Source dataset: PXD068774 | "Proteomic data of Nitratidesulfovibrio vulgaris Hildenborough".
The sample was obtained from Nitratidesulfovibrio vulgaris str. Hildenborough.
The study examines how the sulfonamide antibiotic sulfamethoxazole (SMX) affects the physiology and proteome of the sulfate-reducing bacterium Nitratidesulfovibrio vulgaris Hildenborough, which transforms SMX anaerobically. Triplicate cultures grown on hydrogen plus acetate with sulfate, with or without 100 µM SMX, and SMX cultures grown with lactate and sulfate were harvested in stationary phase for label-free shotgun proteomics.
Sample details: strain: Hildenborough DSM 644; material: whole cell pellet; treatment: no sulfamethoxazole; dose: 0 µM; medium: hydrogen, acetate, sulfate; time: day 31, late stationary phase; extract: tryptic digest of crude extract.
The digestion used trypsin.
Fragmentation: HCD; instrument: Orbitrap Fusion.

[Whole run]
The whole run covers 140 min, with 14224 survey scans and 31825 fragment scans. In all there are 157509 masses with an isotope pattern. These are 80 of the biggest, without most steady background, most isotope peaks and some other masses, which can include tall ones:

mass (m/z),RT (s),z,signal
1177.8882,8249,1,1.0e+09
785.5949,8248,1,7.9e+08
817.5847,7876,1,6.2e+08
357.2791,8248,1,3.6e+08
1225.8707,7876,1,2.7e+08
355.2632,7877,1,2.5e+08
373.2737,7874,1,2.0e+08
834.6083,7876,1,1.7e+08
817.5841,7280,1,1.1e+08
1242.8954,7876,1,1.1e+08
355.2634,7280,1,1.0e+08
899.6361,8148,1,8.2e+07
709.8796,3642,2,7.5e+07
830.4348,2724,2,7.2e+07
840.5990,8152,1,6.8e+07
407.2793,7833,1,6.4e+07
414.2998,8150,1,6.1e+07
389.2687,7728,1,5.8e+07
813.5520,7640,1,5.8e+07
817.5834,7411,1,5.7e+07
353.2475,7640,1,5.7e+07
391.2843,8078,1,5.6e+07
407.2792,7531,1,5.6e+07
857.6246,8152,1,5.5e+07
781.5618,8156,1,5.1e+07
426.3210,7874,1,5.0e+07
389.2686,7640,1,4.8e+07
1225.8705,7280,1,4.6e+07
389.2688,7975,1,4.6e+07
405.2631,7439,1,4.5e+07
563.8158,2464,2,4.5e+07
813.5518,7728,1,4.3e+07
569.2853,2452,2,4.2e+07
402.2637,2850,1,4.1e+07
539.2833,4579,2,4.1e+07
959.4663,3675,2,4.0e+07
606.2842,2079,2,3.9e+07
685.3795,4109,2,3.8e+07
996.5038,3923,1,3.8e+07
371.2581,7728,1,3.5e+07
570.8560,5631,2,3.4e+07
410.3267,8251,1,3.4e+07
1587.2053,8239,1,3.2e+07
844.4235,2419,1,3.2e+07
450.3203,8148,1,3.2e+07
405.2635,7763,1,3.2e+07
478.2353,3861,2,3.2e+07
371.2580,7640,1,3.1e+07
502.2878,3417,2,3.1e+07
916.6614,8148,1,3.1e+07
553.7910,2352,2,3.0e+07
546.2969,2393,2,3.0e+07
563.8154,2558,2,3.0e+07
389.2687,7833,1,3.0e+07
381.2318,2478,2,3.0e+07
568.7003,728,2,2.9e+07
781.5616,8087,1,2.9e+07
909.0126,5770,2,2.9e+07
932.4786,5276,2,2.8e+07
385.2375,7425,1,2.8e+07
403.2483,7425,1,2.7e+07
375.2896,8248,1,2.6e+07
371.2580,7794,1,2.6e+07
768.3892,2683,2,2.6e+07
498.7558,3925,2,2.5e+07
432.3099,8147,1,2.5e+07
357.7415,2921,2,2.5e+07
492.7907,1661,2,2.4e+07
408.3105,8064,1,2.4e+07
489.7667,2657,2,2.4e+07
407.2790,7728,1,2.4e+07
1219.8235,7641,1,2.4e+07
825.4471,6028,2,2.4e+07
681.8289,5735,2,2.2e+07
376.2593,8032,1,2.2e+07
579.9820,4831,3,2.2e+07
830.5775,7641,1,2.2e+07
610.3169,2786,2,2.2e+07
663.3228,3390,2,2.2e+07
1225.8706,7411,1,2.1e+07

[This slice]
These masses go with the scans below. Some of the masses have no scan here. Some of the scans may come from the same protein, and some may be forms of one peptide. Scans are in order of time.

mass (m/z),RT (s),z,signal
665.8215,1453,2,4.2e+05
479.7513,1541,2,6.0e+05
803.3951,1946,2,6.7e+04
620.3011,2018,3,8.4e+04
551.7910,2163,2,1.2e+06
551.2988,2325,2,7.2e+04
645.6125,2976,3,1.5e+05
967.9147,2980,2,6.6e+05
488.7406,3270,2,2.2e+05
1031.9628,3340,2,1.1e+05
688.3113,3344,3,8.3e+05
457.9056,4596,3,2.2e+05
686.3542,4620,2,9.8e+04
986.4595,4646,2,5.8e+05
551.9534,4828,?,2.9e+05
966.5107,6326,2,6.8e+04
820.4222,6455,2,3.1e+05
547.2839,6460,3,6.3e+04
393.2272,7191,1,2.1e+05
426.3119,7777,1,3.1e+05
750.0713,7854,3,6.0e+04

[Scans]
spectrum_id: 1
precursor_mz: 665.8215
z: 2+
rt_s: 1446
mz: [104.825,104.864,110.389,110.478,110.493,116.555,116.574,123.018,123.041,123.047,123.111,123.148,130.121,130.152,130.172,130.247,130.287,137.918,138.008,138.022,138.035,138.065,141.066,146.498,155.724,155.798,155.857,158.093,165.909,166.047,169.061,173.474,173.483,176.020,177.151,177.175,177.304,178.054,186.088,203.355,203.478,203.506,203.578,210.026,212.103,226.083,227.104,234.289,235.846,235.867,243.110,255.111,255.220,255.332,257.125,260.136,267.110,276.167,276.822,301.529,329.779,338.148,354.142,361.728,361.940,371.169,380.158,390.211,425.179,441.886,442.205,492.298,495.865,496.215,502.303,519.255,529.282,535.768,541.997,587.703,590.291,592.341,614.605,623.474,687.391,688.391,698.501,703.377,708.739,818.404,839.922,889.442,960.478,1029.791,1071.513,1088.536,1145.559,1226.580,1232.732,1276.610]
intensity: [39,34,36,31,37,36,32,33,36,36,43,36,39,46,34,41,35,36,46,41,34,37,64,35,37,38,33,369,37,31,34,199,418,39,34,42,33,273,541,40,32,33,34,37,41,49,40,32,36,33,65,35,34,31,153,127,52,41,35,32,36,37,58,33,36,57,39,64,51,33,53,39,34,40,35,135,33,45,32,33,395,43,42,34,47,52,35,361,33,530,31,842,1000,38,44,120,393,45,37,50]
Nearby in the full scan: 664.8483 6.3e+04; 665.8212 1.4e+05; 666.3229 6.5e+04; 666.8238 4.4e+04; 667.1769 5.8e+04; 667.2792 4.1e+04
Peak assignments:
  276.167 y2 +TR
  390.211 y3 +N
  519.255 y4 +E
  590.291 y5 +A
  703.377 y6 +I
  818.404 y7 +D
  889.442 y8 +A
  960.478 y9 +A
  1088.536 y10 +Q
  1145.559 y11 +G
  186.088 b2 +NA
  243.110 b3 +G
  371.169 b4 +Q
  442.205 b5 +A
  1071.513 y10-NH3
  535.768 y10-H2O^2
  169.061 b2-NH3
  226.083 b3-NH3
  354.142 b4-NH3
  425.179 b5-NH3
  496.215 b6-NH3
  158.093 a2
  257.125 int. AGQ
ID: NAGQAADIAENTR - high
From: Methyl-accepting chemotaxis protein (DVU_1975, Q72AL7)

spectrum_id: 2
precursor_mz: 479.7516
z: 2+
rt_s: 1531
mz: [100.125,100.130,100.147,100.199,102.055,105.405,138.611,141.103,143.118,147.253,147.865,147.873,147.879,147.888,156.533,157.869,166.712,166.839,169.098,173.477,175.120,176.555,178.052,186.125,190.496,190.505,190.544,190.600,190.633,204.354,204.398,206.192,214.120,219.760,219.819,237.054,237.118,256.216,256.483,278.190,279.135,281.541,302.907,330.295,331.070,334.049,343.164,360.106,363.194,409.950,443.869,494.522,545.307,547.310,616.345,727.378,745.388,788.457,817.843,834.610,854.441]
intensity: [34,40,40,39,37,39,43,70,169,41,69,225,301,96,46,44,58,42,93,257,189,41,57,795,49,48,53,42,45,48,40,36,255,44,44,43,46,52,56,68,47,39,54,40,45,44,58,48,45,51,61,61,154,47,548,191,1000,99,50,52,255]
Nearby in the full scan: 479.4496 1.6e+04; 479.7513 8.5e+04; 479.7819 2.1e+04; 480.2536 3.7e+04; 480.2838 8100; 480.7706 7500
Peak assignments:
  175.120 y1 +R
  545.307 y5
  616.345 y6 +A
  745.388 y7 +E
  214.120 b2 +NV
  343.164 b3 +E
  727.378 y7-H2O
  186.125 a2
  102.055 E immonium
ID: NVEAAALDR - high
From: Methyl-accepting chemotaxis protein (DVU_1975, Q72AL7)

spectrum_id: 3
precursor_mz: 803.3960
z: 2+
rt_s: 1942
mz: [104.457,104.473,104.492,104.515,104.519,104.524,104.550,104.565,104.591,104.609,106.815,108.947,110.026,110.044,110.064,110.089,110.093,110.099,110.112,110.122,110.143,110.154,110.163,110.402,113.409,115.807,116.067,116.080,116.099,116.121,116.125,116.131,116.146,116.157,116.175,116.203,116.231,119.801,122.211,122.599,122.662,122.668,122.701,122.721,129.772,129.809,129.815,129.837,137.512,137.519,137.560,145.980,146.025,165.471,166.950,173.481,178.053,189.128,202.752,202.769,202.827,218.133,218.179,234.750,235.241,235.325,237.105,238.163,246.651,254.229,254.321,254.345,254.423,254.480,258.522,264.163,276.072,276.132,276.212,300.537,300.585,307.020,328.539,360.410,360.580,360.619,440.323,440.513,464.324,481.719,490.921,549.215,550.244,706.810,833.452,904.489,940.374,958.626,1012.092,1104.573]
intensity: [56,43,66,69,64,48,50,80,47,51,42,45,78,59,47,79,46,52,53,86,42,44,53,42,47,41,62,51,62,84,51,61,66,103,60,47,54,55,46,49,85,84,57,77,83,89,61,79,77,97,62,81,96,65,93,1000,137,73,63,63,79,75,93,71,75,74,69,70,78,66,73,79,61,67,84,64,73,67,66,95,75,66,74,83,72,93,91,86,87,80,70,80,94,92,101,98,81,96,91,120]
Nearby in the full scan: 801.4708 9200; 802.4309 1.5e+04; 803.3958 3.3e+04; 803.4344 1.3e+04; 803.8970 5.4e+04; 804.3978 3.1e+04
Peak assignments:
  833.452 y8
  904.489 y9 +A
  1104.573 y11 +AE
ID: GSAQSAAEATNVVSSAR - low
From: Methyl-accepting chemotaxis protein (DVU_1975, Q72AL7), if the peptide is right

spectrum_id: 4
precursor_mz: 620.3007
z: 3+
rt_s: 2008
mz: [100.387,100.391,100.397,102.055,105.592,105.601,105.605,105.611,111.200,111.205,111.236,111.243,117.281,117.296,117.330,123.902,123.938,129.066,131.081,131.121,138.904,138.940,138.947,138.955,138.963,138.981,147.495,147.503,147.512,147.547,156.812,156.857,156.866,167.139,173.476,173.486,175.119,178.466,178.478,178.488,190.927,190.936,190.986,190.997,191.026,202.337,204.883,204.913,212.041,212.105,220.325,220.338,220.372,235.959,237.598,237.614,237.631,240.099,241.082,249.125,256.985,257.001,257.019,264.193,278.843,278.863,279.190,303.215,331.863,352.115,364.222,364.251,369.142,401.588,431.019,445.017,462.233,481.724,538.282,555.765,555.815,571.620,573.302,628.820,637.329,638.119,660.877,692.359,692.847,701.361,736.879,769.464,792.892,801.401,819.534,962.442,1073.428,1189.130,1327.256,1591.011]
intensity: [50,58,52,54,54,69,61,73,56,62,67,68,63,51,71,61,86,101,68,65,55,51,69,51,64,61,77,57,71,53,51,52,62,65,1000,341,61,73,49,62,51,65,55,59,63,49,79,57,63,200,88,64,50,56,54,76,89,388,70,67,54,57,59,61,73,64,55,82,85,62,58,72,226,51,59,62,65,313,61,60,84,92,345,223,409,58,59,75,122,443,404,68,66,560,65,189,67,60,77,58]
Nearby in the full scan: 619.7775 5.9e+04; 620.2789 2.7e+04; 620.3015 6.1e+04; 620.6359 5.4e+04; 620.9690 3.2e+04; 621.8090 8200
Peak assignments:
  175.119 y1 +R
  573.302 y10^2
  637.329 y11^2 +Q
  701.361 y12^2 +Q
  736.879 y13^2 +A
  801.401 y14^2 +E
  628.820 y11-NH3^2
  692.359 y12-H2O^2
  692.847 y12-NH3^2
  792.892 y14-NH3^2
  240.099 b2-H2O
  241.082 b2-NH3
  369.142 b3-H2O
  102.055 a1
ID: EQEAQQATLEAEEARR - fairly high
From: Methyl-accepting chemotaxis protein (DVU_1975, Q72AL7)

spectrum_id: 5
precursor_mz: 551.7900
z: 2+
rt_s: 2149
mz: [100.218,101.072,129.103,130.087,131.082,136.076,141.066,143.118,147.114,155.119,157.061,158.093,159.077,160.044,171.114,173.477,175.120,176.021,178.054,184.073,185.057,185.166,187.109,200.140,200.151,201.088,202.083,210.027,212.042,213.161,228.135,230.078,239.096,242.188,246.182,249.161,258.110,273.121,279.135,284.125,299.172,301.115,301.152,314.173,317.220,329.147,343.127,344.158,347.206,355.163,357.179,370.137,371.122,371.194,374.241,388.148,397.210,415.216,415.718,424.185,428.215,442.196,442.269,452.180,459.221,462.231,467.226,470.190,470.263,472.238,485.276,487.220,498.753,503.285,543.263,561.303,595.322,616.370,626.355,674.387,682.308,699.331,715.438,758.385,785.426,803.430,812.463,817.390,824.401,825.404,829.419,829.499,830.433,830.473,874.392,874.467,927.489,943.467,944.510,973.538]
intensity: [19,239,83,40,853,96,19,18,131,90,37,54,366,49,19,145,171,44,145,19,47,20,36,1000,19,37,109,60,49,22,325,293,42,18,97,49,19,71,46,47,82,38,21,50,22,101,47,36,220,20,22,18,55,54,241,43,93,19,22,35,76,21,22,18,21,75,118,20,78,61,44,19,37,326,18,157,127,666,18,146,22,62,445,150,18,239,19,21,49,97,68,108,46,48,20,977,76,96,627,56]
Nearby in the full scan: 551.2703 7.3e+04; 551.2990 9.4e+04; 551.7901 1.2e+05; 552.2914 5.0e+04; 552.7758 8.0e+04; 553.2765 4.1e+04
Peak assignments:
  147.114 y1 +K
  246.182 y2 +V
  317.220 y3 +A
  374.241 y4 +G
  503.285 y5 +E
  616.370 y6 +L
  715.438 y7 +V
  830.473 y8 +N(+0.98)
  944.510 y9 +N
  159.077 b2 +SA
  273.121 b3 +N
  388.148 b4 +N(+0.98)
  487.220 b5 +V
  129.103 y1-H2O
  130.087 y1-NH3
  485.276 y5-H2O
  812.463 y8-H2O
  927.489 y9-NH3
  141.066 b2-H2O
  370.137 b4-H2O
  371.122 b4-NH3
  470.190 b5-NH3
  131.082 a2
  459.221 a5
  228.135 int. GAV
  258.110 int. EGA
  301.115 int. ANN(+0.98)
  329.147 int. NN(+0.98)V
  357.179 int. EGAV
  371.194 int. LEGA
ID: SANN(+0.98)VLEGAVK - high
From: Uncharacterized protein (DVU_1826, Q72B13)

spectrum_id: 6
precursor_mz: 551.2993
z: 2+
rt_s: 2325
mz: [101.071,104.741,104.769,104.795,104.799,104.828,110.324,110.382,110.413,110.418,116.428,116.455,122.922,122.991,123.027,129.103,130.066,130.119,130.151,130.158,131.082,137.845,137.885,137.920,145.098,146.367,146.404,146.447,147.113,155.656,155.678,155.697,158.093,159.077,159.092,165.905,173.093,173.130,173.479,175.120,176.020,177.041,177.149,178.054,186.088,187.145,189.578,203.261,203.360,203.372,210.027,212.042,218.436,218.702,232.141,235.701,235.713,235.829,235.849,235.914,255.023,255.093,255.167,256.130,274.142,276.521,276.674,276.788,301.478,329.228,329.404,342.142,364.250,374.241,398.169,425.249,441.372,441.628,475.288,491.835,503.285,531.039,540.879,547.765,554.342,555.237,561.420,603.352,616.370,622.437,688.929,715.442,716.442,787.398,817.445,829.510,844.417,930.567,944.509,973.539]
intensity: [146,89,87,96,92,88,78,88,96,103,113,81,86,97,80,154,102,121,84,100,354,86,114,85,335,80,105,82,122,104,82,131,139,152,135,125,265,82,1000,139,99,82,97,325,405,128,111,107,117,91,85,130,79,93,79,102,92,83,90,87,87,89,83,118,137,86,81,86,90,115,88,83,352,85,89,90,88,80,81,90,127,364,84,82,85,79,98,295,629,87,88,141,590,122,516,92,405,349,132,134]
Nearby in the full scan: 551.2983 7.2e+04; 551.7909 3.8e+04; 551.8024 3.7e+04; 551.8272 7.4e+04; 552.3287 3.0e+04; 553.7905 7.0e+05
Compared with scan 5, the neutral mass is about 0.98 Da lighter. The peaks in common include that scan's b2, y1, y4, y5, y6 and y7.
Peak assignments:
  147.113 y1 +K
  374.241 y4 +GAV
  503.285 y5 +E
  616.370 y6 +L
  715.442 y7 +V
  159.077 b2 +SA
  129.103 y1-H2O
  131.082 a2
ID: SANNVLEGAVK - fairly high
From: Uncharacterized protein (DVU_1826, Q72B13)
Further peaks fit a co-eluting peptide: TATIIQSQLK/2 at m/z 551.83, with b2 173.093, b3 274.142, y4 475.288, y5 603.352, y8 930.567

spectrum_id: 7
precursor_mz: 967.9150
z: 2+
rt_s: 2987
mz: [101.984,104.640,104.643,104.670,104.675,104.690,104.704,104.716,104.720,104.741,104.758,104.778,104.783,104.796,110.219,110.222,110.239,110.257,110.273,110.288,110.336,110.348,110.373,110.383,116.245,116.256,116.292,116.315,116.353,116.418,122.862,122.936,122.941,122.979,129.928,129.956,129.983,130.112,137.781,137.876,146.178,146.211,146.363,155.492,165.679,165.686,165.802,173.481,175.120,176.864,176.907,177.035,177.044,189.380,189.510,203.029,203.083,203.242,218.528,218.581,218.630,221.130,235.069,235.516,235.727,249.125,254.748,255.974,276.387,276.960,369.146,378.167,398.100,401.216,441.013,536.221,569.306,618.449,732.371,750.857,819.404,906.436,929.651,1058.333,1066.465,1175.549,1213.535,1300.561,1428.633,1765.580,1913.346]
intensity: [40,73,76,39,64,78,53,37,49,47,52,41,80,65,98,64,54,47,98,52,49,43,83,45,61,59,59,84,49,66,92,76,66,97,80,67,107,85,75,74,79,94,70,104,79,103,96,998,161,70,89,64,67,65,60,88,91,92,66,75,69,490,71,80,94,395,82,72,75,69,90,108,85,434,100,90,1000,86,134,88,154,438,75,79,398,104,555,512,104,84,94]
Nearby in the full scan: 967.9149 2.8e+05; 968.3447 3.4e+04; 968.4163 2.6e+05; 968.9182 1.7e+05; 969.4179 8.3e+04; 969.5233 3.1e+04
Peak assignments:
  175.120 y1 +R
  401.216 y3 +PE
  569.306 y5 +PA
  732.371 y6 +Y
  819.404 y7 +S
  906.436 y8 +S
  1066.465 y9 +C(+57.02)
  1213.535 y10 +F
  1300.561 y11 +S
  1428.633 y12 +Q
  249.125 b2 +TF
  378.167 b3 +E
  221.130 a2
ID: TFEEQSFC(+57.02)SSYPAPER - high
From: Uncharacterized protein (DVU_1826, Q72B13)

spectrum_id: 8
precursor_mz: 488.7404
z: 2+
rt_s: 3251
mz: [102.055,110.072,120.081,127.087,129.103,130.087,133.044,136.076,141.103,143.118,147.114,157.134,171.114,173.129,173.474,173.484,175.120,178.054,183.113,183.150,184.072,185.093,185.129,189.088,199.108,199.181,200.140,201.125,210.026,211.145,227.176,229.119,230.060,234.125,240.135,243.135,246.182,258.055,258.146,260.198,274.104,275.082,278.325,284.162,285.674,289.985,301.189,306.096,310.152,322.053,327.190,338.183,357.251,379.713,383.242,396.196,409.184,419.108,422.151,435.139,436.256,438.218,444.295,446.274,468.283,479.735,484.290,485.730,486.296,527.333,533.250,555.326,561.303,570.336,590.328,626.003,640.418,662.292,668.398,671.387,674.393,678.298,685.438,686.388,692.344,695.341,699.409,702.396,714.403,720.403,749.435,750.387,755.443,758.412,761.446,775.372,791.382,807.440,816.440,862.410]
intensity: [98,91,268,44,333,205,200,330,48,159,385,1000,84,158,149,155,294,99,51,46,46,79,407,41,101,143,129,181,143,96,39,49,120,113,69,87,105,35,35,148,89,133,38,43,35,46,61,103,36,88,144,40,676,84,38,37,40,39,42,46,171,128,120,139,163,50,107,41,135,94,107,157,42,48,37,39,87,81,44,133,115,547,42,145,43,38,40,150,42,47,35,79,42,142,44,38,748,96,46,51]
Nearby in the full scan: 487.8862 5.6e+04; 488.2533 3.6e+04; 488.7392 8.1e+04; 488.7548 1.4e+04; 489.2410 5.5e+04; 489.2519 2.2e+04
Peak assignments:
  147.114 y1 +K
  246.182 y2 +V
  383.242 y3 +H
  484.290 y4 +T
  555.326 y5 +A
  702.396 y6 +F
  816.440 y7 +N
  275.082 b2 +C(+57.02)N
  422.151 b3 +F
  129.103 y1-H2O
  130.087 y1-NH3
  258.055 b2-NH3
  133.044 a1
  479.735 parent-H2O^2
  110.072 H immonium
  120.081 F immonium
ID: C(+57.02)NFATHVK - fairly high
From: Uncharacterized protein (DVU_1826, Q72B13)

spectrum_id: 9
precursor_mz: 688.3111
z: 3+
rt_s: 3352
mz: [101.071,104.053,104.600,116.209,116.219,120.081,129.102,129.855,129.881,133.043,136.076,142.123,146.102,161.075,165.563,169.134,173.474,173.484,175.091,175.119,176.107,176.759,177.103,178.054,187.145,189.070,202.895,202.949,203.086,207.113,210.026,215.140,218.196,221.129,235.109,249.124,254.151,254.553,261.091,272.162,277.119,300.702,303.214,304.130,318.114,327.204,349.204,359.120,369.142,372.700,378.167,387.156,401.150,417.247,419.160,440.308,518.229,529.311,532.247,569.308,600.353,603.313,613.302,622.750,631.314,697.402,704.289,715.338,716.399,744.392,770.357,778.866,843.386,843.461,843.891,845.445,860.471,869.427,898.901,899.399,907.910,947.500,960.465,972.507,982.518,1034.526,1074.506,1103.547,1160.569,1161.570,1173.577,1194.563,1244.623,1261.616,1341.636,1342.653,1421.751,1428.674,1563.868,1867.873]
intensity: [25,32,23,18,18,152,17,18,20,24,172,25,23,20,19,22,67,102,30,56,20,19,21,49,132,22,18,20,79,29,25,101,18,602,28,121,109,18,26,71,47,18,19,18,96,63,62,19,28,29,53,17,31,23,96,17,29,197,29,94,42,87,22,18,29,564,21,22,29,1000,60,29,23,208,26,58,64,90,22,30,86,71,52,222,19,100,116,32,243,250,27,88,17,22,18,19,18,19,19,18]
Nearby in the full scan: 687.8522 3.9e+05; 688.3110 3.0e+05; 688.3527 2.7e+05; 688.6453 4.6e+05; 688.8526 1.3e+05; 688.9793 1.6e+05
Relative to scan 7, the neutral mass is about 128.10 Da heavier. Shared peaks include scan 7's b2 and b3. Shifted by that mass: scan 7's y1 to 303.214 (y2 here), y3 to 529.311 (y4 here), y5 to 697.402 (y6 here), y6 to 860.471 (y7 here), y7 to 947.500 (y8 here).
Peak assignments:
  303.214 y2 +RK
  529.311 y4 +PE
  600.353 y5 +A
  697.402 y6 +P
  349.204 y6^2
  860.471 y7 +Y
  947.500 y8 +S
  1034.526 y9 +S
  1194.563 y10 +C(+57.02)
  1341.636 y11 +F
  1428.674 y12 +S
  778.866 y13^2 +Q
  843.386 y14^2 +E
  907.910 y15^2 +E
  249.124 b2 +TF
  378.167 b3 +E
  129.102 y1-H2O
  770.357 y13-NH3^2
  898.901 y15-H2O^2
  899.399 y15-NH3^2
  704.289 b6-H2O
  221.129 a2
  369.142 int. EEQ-H2O
  387.156 int. EEQ
  101.071 Q immonium
  120.081 F immonium
  133.043 C(cam) immonium
  136.076 Y immonium
  843.891 y14^2 iso1
ID: TFEEQSFC(+57.02)SSYPAPERK - high
From: Uncharacterized protein (DVU_1826, Q72B13)
Further peaks fit a co-eluting peptide: LTGMEVPTELER/2 at m/z 687.85, with y1 175.119, b2 215.140, b3 272.162, y3 417.247, b5 532.247, b6 631.314, y6 744.392, y7 843.461, y8 972.507, y9 1103.547, y10 1160.569, y11 1261.616

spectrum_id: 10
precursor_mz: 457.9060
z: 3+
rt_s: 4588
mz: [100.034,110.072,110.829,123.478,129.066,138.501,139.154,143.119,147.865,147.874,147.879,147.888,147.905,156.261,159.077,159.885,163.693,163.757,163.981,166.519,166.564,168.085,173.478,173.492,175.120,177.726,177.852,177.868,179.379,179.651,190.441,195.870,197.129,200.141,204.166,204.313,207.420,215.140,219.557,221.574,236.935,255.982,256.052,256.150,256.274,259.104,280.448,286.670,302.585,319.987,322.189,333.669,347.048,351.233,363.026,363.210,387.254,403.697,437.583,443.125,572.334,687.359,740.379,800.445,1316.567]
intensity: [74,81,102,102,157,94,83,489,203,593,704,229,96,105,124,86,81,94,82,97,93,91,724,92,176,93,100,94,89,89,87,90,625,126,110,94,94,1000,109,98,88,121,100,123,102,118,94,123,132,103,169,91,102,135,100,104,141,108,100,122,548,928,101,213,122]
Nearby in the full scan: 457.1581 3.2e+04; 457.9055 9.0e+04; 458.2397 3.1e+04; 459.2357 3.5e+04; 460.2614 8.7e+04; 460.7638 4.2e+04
Peak assignments:
  175.120 y1 +R
  322.189 y2 +F
  572.334 y4 +IH
  286.670 y4^2
  687.359 y5 +D
  800.445 y6 +L
  215.140 a2
  259.104 int. SGN
  110.072 H immonium
ID: EIASGNLDIHFR - fairly high
From: Methyl-accepting chemotaxis protein (DVU_1975, Q72AL7)

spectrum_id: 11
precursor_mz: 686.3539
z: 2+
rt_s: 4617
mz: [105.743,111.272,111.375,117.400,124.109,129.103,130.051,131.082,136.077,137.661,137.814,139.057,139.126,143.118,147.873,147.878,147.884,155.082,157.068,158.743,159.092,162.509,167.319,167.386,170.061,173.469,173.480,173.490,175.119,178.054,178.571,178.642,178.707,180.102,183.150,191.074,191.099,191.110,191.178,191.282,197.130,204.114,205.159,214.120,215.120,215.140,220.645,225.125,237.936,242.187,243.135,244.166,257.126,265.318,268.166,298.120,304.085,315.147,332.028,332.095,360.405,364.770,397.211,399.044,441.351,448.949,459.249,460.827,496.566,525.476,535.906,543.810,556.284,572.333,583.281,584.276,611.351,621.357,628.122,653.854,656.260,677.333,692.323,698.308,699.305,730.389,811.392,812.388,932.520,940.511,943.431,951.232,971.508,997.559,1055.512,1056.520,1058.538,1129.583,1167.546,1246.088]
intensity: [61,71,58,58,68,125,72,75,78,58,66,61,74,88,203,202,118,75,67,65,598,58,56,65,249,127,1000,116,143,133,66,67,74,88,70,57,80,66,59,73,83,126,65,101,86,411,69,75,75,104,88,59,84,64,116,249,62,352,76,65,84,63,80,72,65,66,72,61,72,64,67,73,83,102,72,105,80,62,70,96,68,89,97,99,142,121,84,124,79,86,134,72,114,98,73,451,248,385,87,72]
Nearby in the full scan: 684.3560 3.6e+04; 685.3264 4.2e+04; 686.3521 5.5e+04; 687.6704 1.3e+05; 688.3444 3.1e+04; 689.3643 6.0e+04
Peak assignments:
  175.119 y1 +R
  459.249 y3 +HF
  572.333 y4 +I
  971.508 y8
  1058.538 y9 +S
  1129.583 y10 +A
  243.135 b2 +EI
  556.284 y10-H2O^2
  225.125 b2-H2O
  215.140 a2
ID: EIASGNLDIHFR - fairly high
From: Methyl-accepting chemotaxis protein (DVU_1975, Q72AL7)

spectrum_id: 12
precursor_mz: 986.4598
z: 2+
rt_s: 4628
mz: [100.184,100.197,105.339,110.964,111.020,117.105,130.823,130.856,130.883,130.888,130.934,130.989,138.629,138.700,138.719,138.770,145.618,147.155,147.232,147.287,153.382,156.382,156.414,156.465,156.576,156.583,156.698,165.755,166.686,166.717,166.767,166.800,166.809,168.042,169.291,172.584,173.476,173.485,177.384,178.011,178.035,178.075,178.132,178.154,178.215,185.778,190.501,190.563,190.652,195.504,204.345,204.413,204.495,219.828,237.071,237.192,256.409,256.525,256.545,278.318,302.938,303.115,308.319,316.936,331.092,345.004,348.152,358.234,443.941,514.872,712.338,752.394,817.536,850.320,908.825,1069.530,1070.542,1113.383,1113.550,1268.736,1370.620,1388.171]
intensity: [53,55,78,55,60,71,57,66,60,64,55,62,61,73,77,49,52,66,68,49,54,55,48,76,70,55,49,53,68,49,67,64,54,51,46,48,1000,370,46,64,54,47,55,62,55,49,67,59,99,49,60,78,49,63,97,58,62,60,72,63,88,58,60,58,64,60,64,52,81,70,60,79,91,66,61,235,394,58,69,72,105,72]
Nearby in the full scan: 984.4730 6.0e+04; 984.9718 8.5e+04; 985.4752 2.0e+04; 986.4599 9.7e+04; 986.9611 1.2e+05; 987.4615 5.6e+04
Peak assignments:
  752.394 y6
  1069.530 y9 +PGY
  1370.620 y12 +GED
ID: GTMAQLGEDPGYLYDVSR - low
From: Methyl-accepting chemotaxis protein (DVU_1975, Q72AL7), if the peptide is right

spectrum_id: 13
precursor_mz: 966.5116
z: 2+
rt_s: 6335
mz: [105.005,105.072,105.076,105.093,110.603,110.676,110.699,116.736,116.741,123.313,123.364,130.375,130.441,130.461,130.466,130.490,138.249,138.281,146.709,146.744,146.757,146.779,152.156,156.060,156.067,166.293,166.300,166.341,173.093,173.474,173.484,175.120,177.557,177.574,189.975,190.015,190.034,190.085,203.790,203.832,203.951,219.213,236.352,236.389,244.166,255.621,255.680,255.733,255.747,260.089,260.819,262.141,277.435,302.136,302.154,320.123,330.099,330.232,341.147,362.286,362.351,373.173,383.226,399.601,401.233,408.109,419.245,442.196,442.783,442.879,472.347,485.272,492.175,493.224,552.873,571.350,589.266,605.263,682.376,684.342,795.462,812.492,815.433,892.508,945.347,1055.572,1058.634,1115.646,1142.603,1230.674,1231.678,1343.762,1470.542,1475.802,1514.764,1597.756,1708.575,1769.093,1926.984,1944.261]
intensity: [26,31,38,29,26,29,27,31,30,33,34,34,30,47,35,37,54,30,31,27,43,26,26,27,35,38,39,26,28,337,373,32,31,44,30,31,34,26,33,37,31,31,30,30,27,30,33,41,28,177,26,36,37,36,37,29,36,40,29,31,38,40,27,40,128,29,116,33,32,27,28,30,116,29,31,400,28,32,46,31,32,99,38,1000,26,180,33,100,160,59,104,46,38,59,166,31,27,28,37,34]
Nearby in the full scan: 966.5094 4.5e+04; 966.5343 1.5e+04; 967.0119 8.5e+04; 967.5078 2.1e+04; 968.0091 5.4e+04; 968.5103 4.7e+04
Peak assignments:
  262.141 y2 +DK
  571.350 y5 +PIV
  812.492 y7 +LQ
  1058.634 y9 +FV
  1115.646 y10 +G
  1230.674 y11 +N(+0.98)
  1343.762 y12 +L
  173.093 b2 +TA
  302.136 b3 +E
  589.266 b6 +GVM
  682.376 y6-NH3
  795.462 y7-NH3
  341.147 b4-H2O
  684.342 b7-H2O
ID: TAEGVMLN(+0.98)GFVLQPIVDK - medium
From: Uncharacterized protein (DVU_1826, Q72B13), if the peptide is right

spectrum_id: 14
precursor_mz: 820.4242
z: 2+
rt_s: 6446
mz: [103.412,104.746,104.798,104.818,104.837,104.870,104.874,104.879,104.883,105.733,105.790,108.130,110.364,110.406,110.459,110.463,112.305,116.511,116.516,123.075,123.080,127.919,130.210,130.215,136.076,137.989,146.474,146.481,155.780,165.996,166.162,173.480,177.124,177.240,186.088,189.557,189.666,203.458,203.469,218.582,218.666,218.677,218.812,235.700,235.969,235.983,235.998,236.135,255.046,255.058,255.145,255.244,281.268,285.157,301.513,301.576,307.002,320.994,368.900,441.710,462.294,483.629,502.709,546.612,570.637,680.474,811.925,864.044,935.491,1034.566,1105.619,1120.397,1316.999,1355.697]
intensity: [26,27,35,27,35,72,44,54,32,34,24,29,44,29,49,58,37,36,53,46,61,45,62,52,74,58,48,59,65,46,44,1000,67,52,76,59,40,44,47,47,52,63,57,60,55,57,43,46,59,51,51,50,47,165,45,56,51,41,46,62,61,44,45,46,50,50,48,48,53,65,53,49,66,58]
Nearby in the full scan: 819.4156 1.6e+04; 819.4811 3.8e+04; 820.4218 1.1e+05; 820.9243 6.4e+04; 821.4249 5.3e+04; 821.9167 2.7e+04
Peak assignments:
  462.294 y4
  935.491 y8
  1034.566 y9 +V
  1355.697 y12 +YSA
  186.088 b2 +QG
  285.157 b3 +V
  136.076 Y immonium
ID: QGVYSAVQDMVTTLK - fairly high
From: Methyl-accepting chemotaxis protein (DVU_1975, Q72AL7)

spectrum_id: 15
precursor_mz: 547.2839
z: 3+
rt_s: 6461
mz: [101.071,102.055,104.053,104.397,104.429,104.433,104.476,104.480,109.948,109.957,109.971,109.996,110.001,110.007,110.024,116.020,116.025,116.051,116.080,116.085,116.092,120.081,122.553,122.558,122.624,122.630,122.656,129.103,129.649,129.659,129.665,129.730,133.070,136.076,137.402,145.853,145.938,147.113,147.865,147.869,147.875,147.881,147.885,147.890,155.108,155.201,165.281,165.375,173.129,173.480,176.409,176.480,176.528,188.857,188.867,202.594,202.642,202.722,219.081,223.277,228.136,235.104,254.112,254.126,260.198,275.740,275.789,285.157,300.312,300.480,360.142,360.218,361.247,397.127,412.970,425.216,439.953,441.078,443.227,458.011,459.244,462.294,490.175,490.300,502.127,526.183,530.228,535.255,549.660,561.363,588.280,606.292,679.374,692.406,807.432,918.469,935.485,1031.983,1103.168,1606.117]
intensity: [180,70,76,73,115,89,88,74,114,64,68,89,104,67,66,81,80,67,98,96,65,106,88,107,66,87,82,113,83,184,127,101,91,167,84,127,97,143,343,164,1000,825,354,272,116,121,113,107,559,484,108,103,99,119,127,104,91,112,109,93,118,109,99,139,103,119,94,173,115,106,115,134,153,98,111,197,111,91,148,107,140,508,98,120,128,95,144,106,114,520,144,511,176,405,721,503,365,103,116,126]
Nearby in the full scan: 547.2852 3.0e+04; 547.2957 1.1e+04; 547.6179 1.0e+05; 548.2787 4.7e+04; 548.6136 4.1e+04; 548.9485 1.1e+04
Same neutral mass as scan 14, in a different charge state and at about the same time. Shared peaks include scan 14's b3, y4 and y8.
Peak assignments:
  147.113 y1 +K
  260.198 y2 +L
  361.247 y3 +T
  462.294 y4 +T
  561.363 y5 +V
  692.406 y6 +M
  807.432 y7 +D
  935.485 y8 +Q
  285.157 b3 +QGV
  535.255 b5 +YS
  606.292 b6 +A
  129.103 y1-H2O
  918.469 y8-NH3
  459.244 y8-H2O^2
  588.280 b6-H2O
  101.071 a1
  104.053 M immonium
  136.076 Y immonium
ID: QGVYSAVQDMVTTLK - high
From: Methyl-accepting chemotaxis protein (DVU_1975, Q72AL7)

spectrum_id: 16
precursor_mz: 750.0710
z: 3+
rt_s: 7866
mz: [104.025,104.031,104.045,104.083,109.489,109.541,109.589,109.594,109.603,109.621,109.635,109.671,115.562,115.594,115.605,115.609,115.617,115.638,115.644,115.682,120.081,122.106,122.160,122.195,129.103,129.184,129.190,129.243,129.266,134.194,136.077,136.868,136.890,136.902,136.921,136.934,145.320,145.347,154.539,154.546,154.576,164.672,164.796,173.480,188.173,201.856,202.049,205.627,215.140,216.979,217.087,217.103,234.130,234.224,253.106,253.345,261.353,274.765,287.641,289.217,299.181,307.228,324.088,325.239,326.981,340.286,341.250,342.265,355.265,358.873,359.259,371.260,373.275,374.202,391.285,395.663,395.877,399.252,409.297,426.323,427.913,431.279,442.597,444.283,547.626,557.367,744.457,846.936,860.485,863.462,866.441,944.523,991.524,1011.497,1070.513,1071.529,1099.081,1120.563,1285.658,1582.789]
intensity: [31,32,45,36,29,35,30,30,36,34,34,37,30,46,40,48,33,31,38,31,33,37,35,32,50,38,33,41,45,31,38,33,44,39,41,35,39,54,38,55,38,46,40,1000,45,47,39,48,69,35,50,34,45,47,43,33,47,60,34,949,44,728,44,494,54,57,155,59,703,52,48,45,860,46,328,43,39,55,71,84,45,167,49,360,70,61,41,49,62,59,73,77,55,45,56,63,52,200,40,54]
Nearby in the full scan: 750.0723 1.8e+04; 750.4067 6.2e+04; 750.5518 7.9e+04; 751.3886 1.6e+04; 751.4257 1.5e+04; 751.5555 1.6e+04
Peak assignments:
  444.283 y4
  557.367 y5 +I
  944.523 y8 +SNW
  863.462 b8
  991.524 b9 +Q
  1120.563 b10 +E
  129.103 y1-H2O
ID: LGLIHDDVQEIASNWIPSIK - fairly high
From: Methyl-accepting chemotaxis protein (DVU_1975, Q72AL7)

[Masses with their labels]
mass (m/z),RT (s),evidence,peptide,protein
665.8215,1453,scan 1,NAGQAADIAENTR,Methyl-accepting chemotaxis protein (Q72AL7)
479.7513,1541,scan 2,NVEAAALDR,Methyl-accepting chemotaxis protein (Q72AL7)
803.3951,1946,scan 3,GSAQSAAEATNVVSSAR (uncertain),"Methyl-accepting chemotaxis protein (Q72AL7), if the peptide is right"
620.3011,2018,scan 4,EQEAQQATLEAEEARR,Methyl-accepting chemotaxis protein (Q72AL7)
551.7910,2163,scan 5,SANN(+0.98)VLEGAVK,Uncharacterized protein (Q72B13)
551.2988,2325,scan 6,SANNVLEGAVK,Uncharacterized protein (Q72B13)
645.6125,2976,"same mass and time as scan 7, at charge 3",TFEEQSFC(+57.02)SSYPAPER,Uncharacterized protein (Q72B13)
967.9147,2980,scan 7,TFEEQSFC(+57.02)SSYPAPER,Uncharacterized protein (Q72B13)
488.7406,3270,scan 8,C(+57.02)NFATHVK,Uncharacterized protein (Q72B13)
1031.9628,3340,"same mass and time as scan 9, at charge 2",TFEEQSFC(+57.02)SSYPAPERK,Uncharacterized protein (Q72B13)
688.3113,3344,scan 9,TFEEQSFC(+57.02)SSYPAPERK,Uncharacterized protein (Q72B13)
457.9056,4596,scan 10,EIASGNLDIHFR,Methyl-accepting chemotaxis protein (Q72AL7)
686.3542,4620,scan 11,EIASGNLDIHFR,Methyl-accepting chemotaxis protein (Q72AL7)
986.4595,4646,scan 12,GTMAQLGEDPGYLYDVSR (uncertain),"Methyl-accepting chemotaxis protein (Q72AL7), if the peptide is right"
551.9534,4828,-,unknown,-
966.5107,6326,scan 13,TAEGVMLN(+0.98)GFVLQPIVDK (uncertain),"Uncharacterized protein (Q72B13), if the peptide is right"
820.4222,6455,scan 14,QGVYSAVQDMVTTLK,Methyl-accepting chemotaxis protein (Q72AL7)
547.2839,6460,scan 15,QGVYSAVQDMVTTLK,Methyl-accepting chemotaxis protein (Q72AL7)
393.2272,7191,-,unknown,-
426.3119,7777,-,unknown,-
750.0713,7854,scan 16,LGLIHDDVQEIASNWIPSIK,Methyl-accepting chemotaxis protein (Q72AL7)

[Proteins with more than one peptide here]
- Scans 1, 2, 4, 10, 11, 14, 15 and 16: 6 peptides of Methyl-accepting chemotaxis protein (DVU_1975, Q72AL7). These scans cover residues 51-70, 158-166, 248-259, 265-279, 296-311 and 380-392 of its 604 residues. Scans 3 and 12 may belong here too.
- Scans 5, 6, 7, 8 and 9: 4 peptides of Uncharacterized protein (DVU_1826, Q72B13). These scans cover residues 2-12, 39-55 and 61-68 of its 90 residues. Scan 13 may belong here too.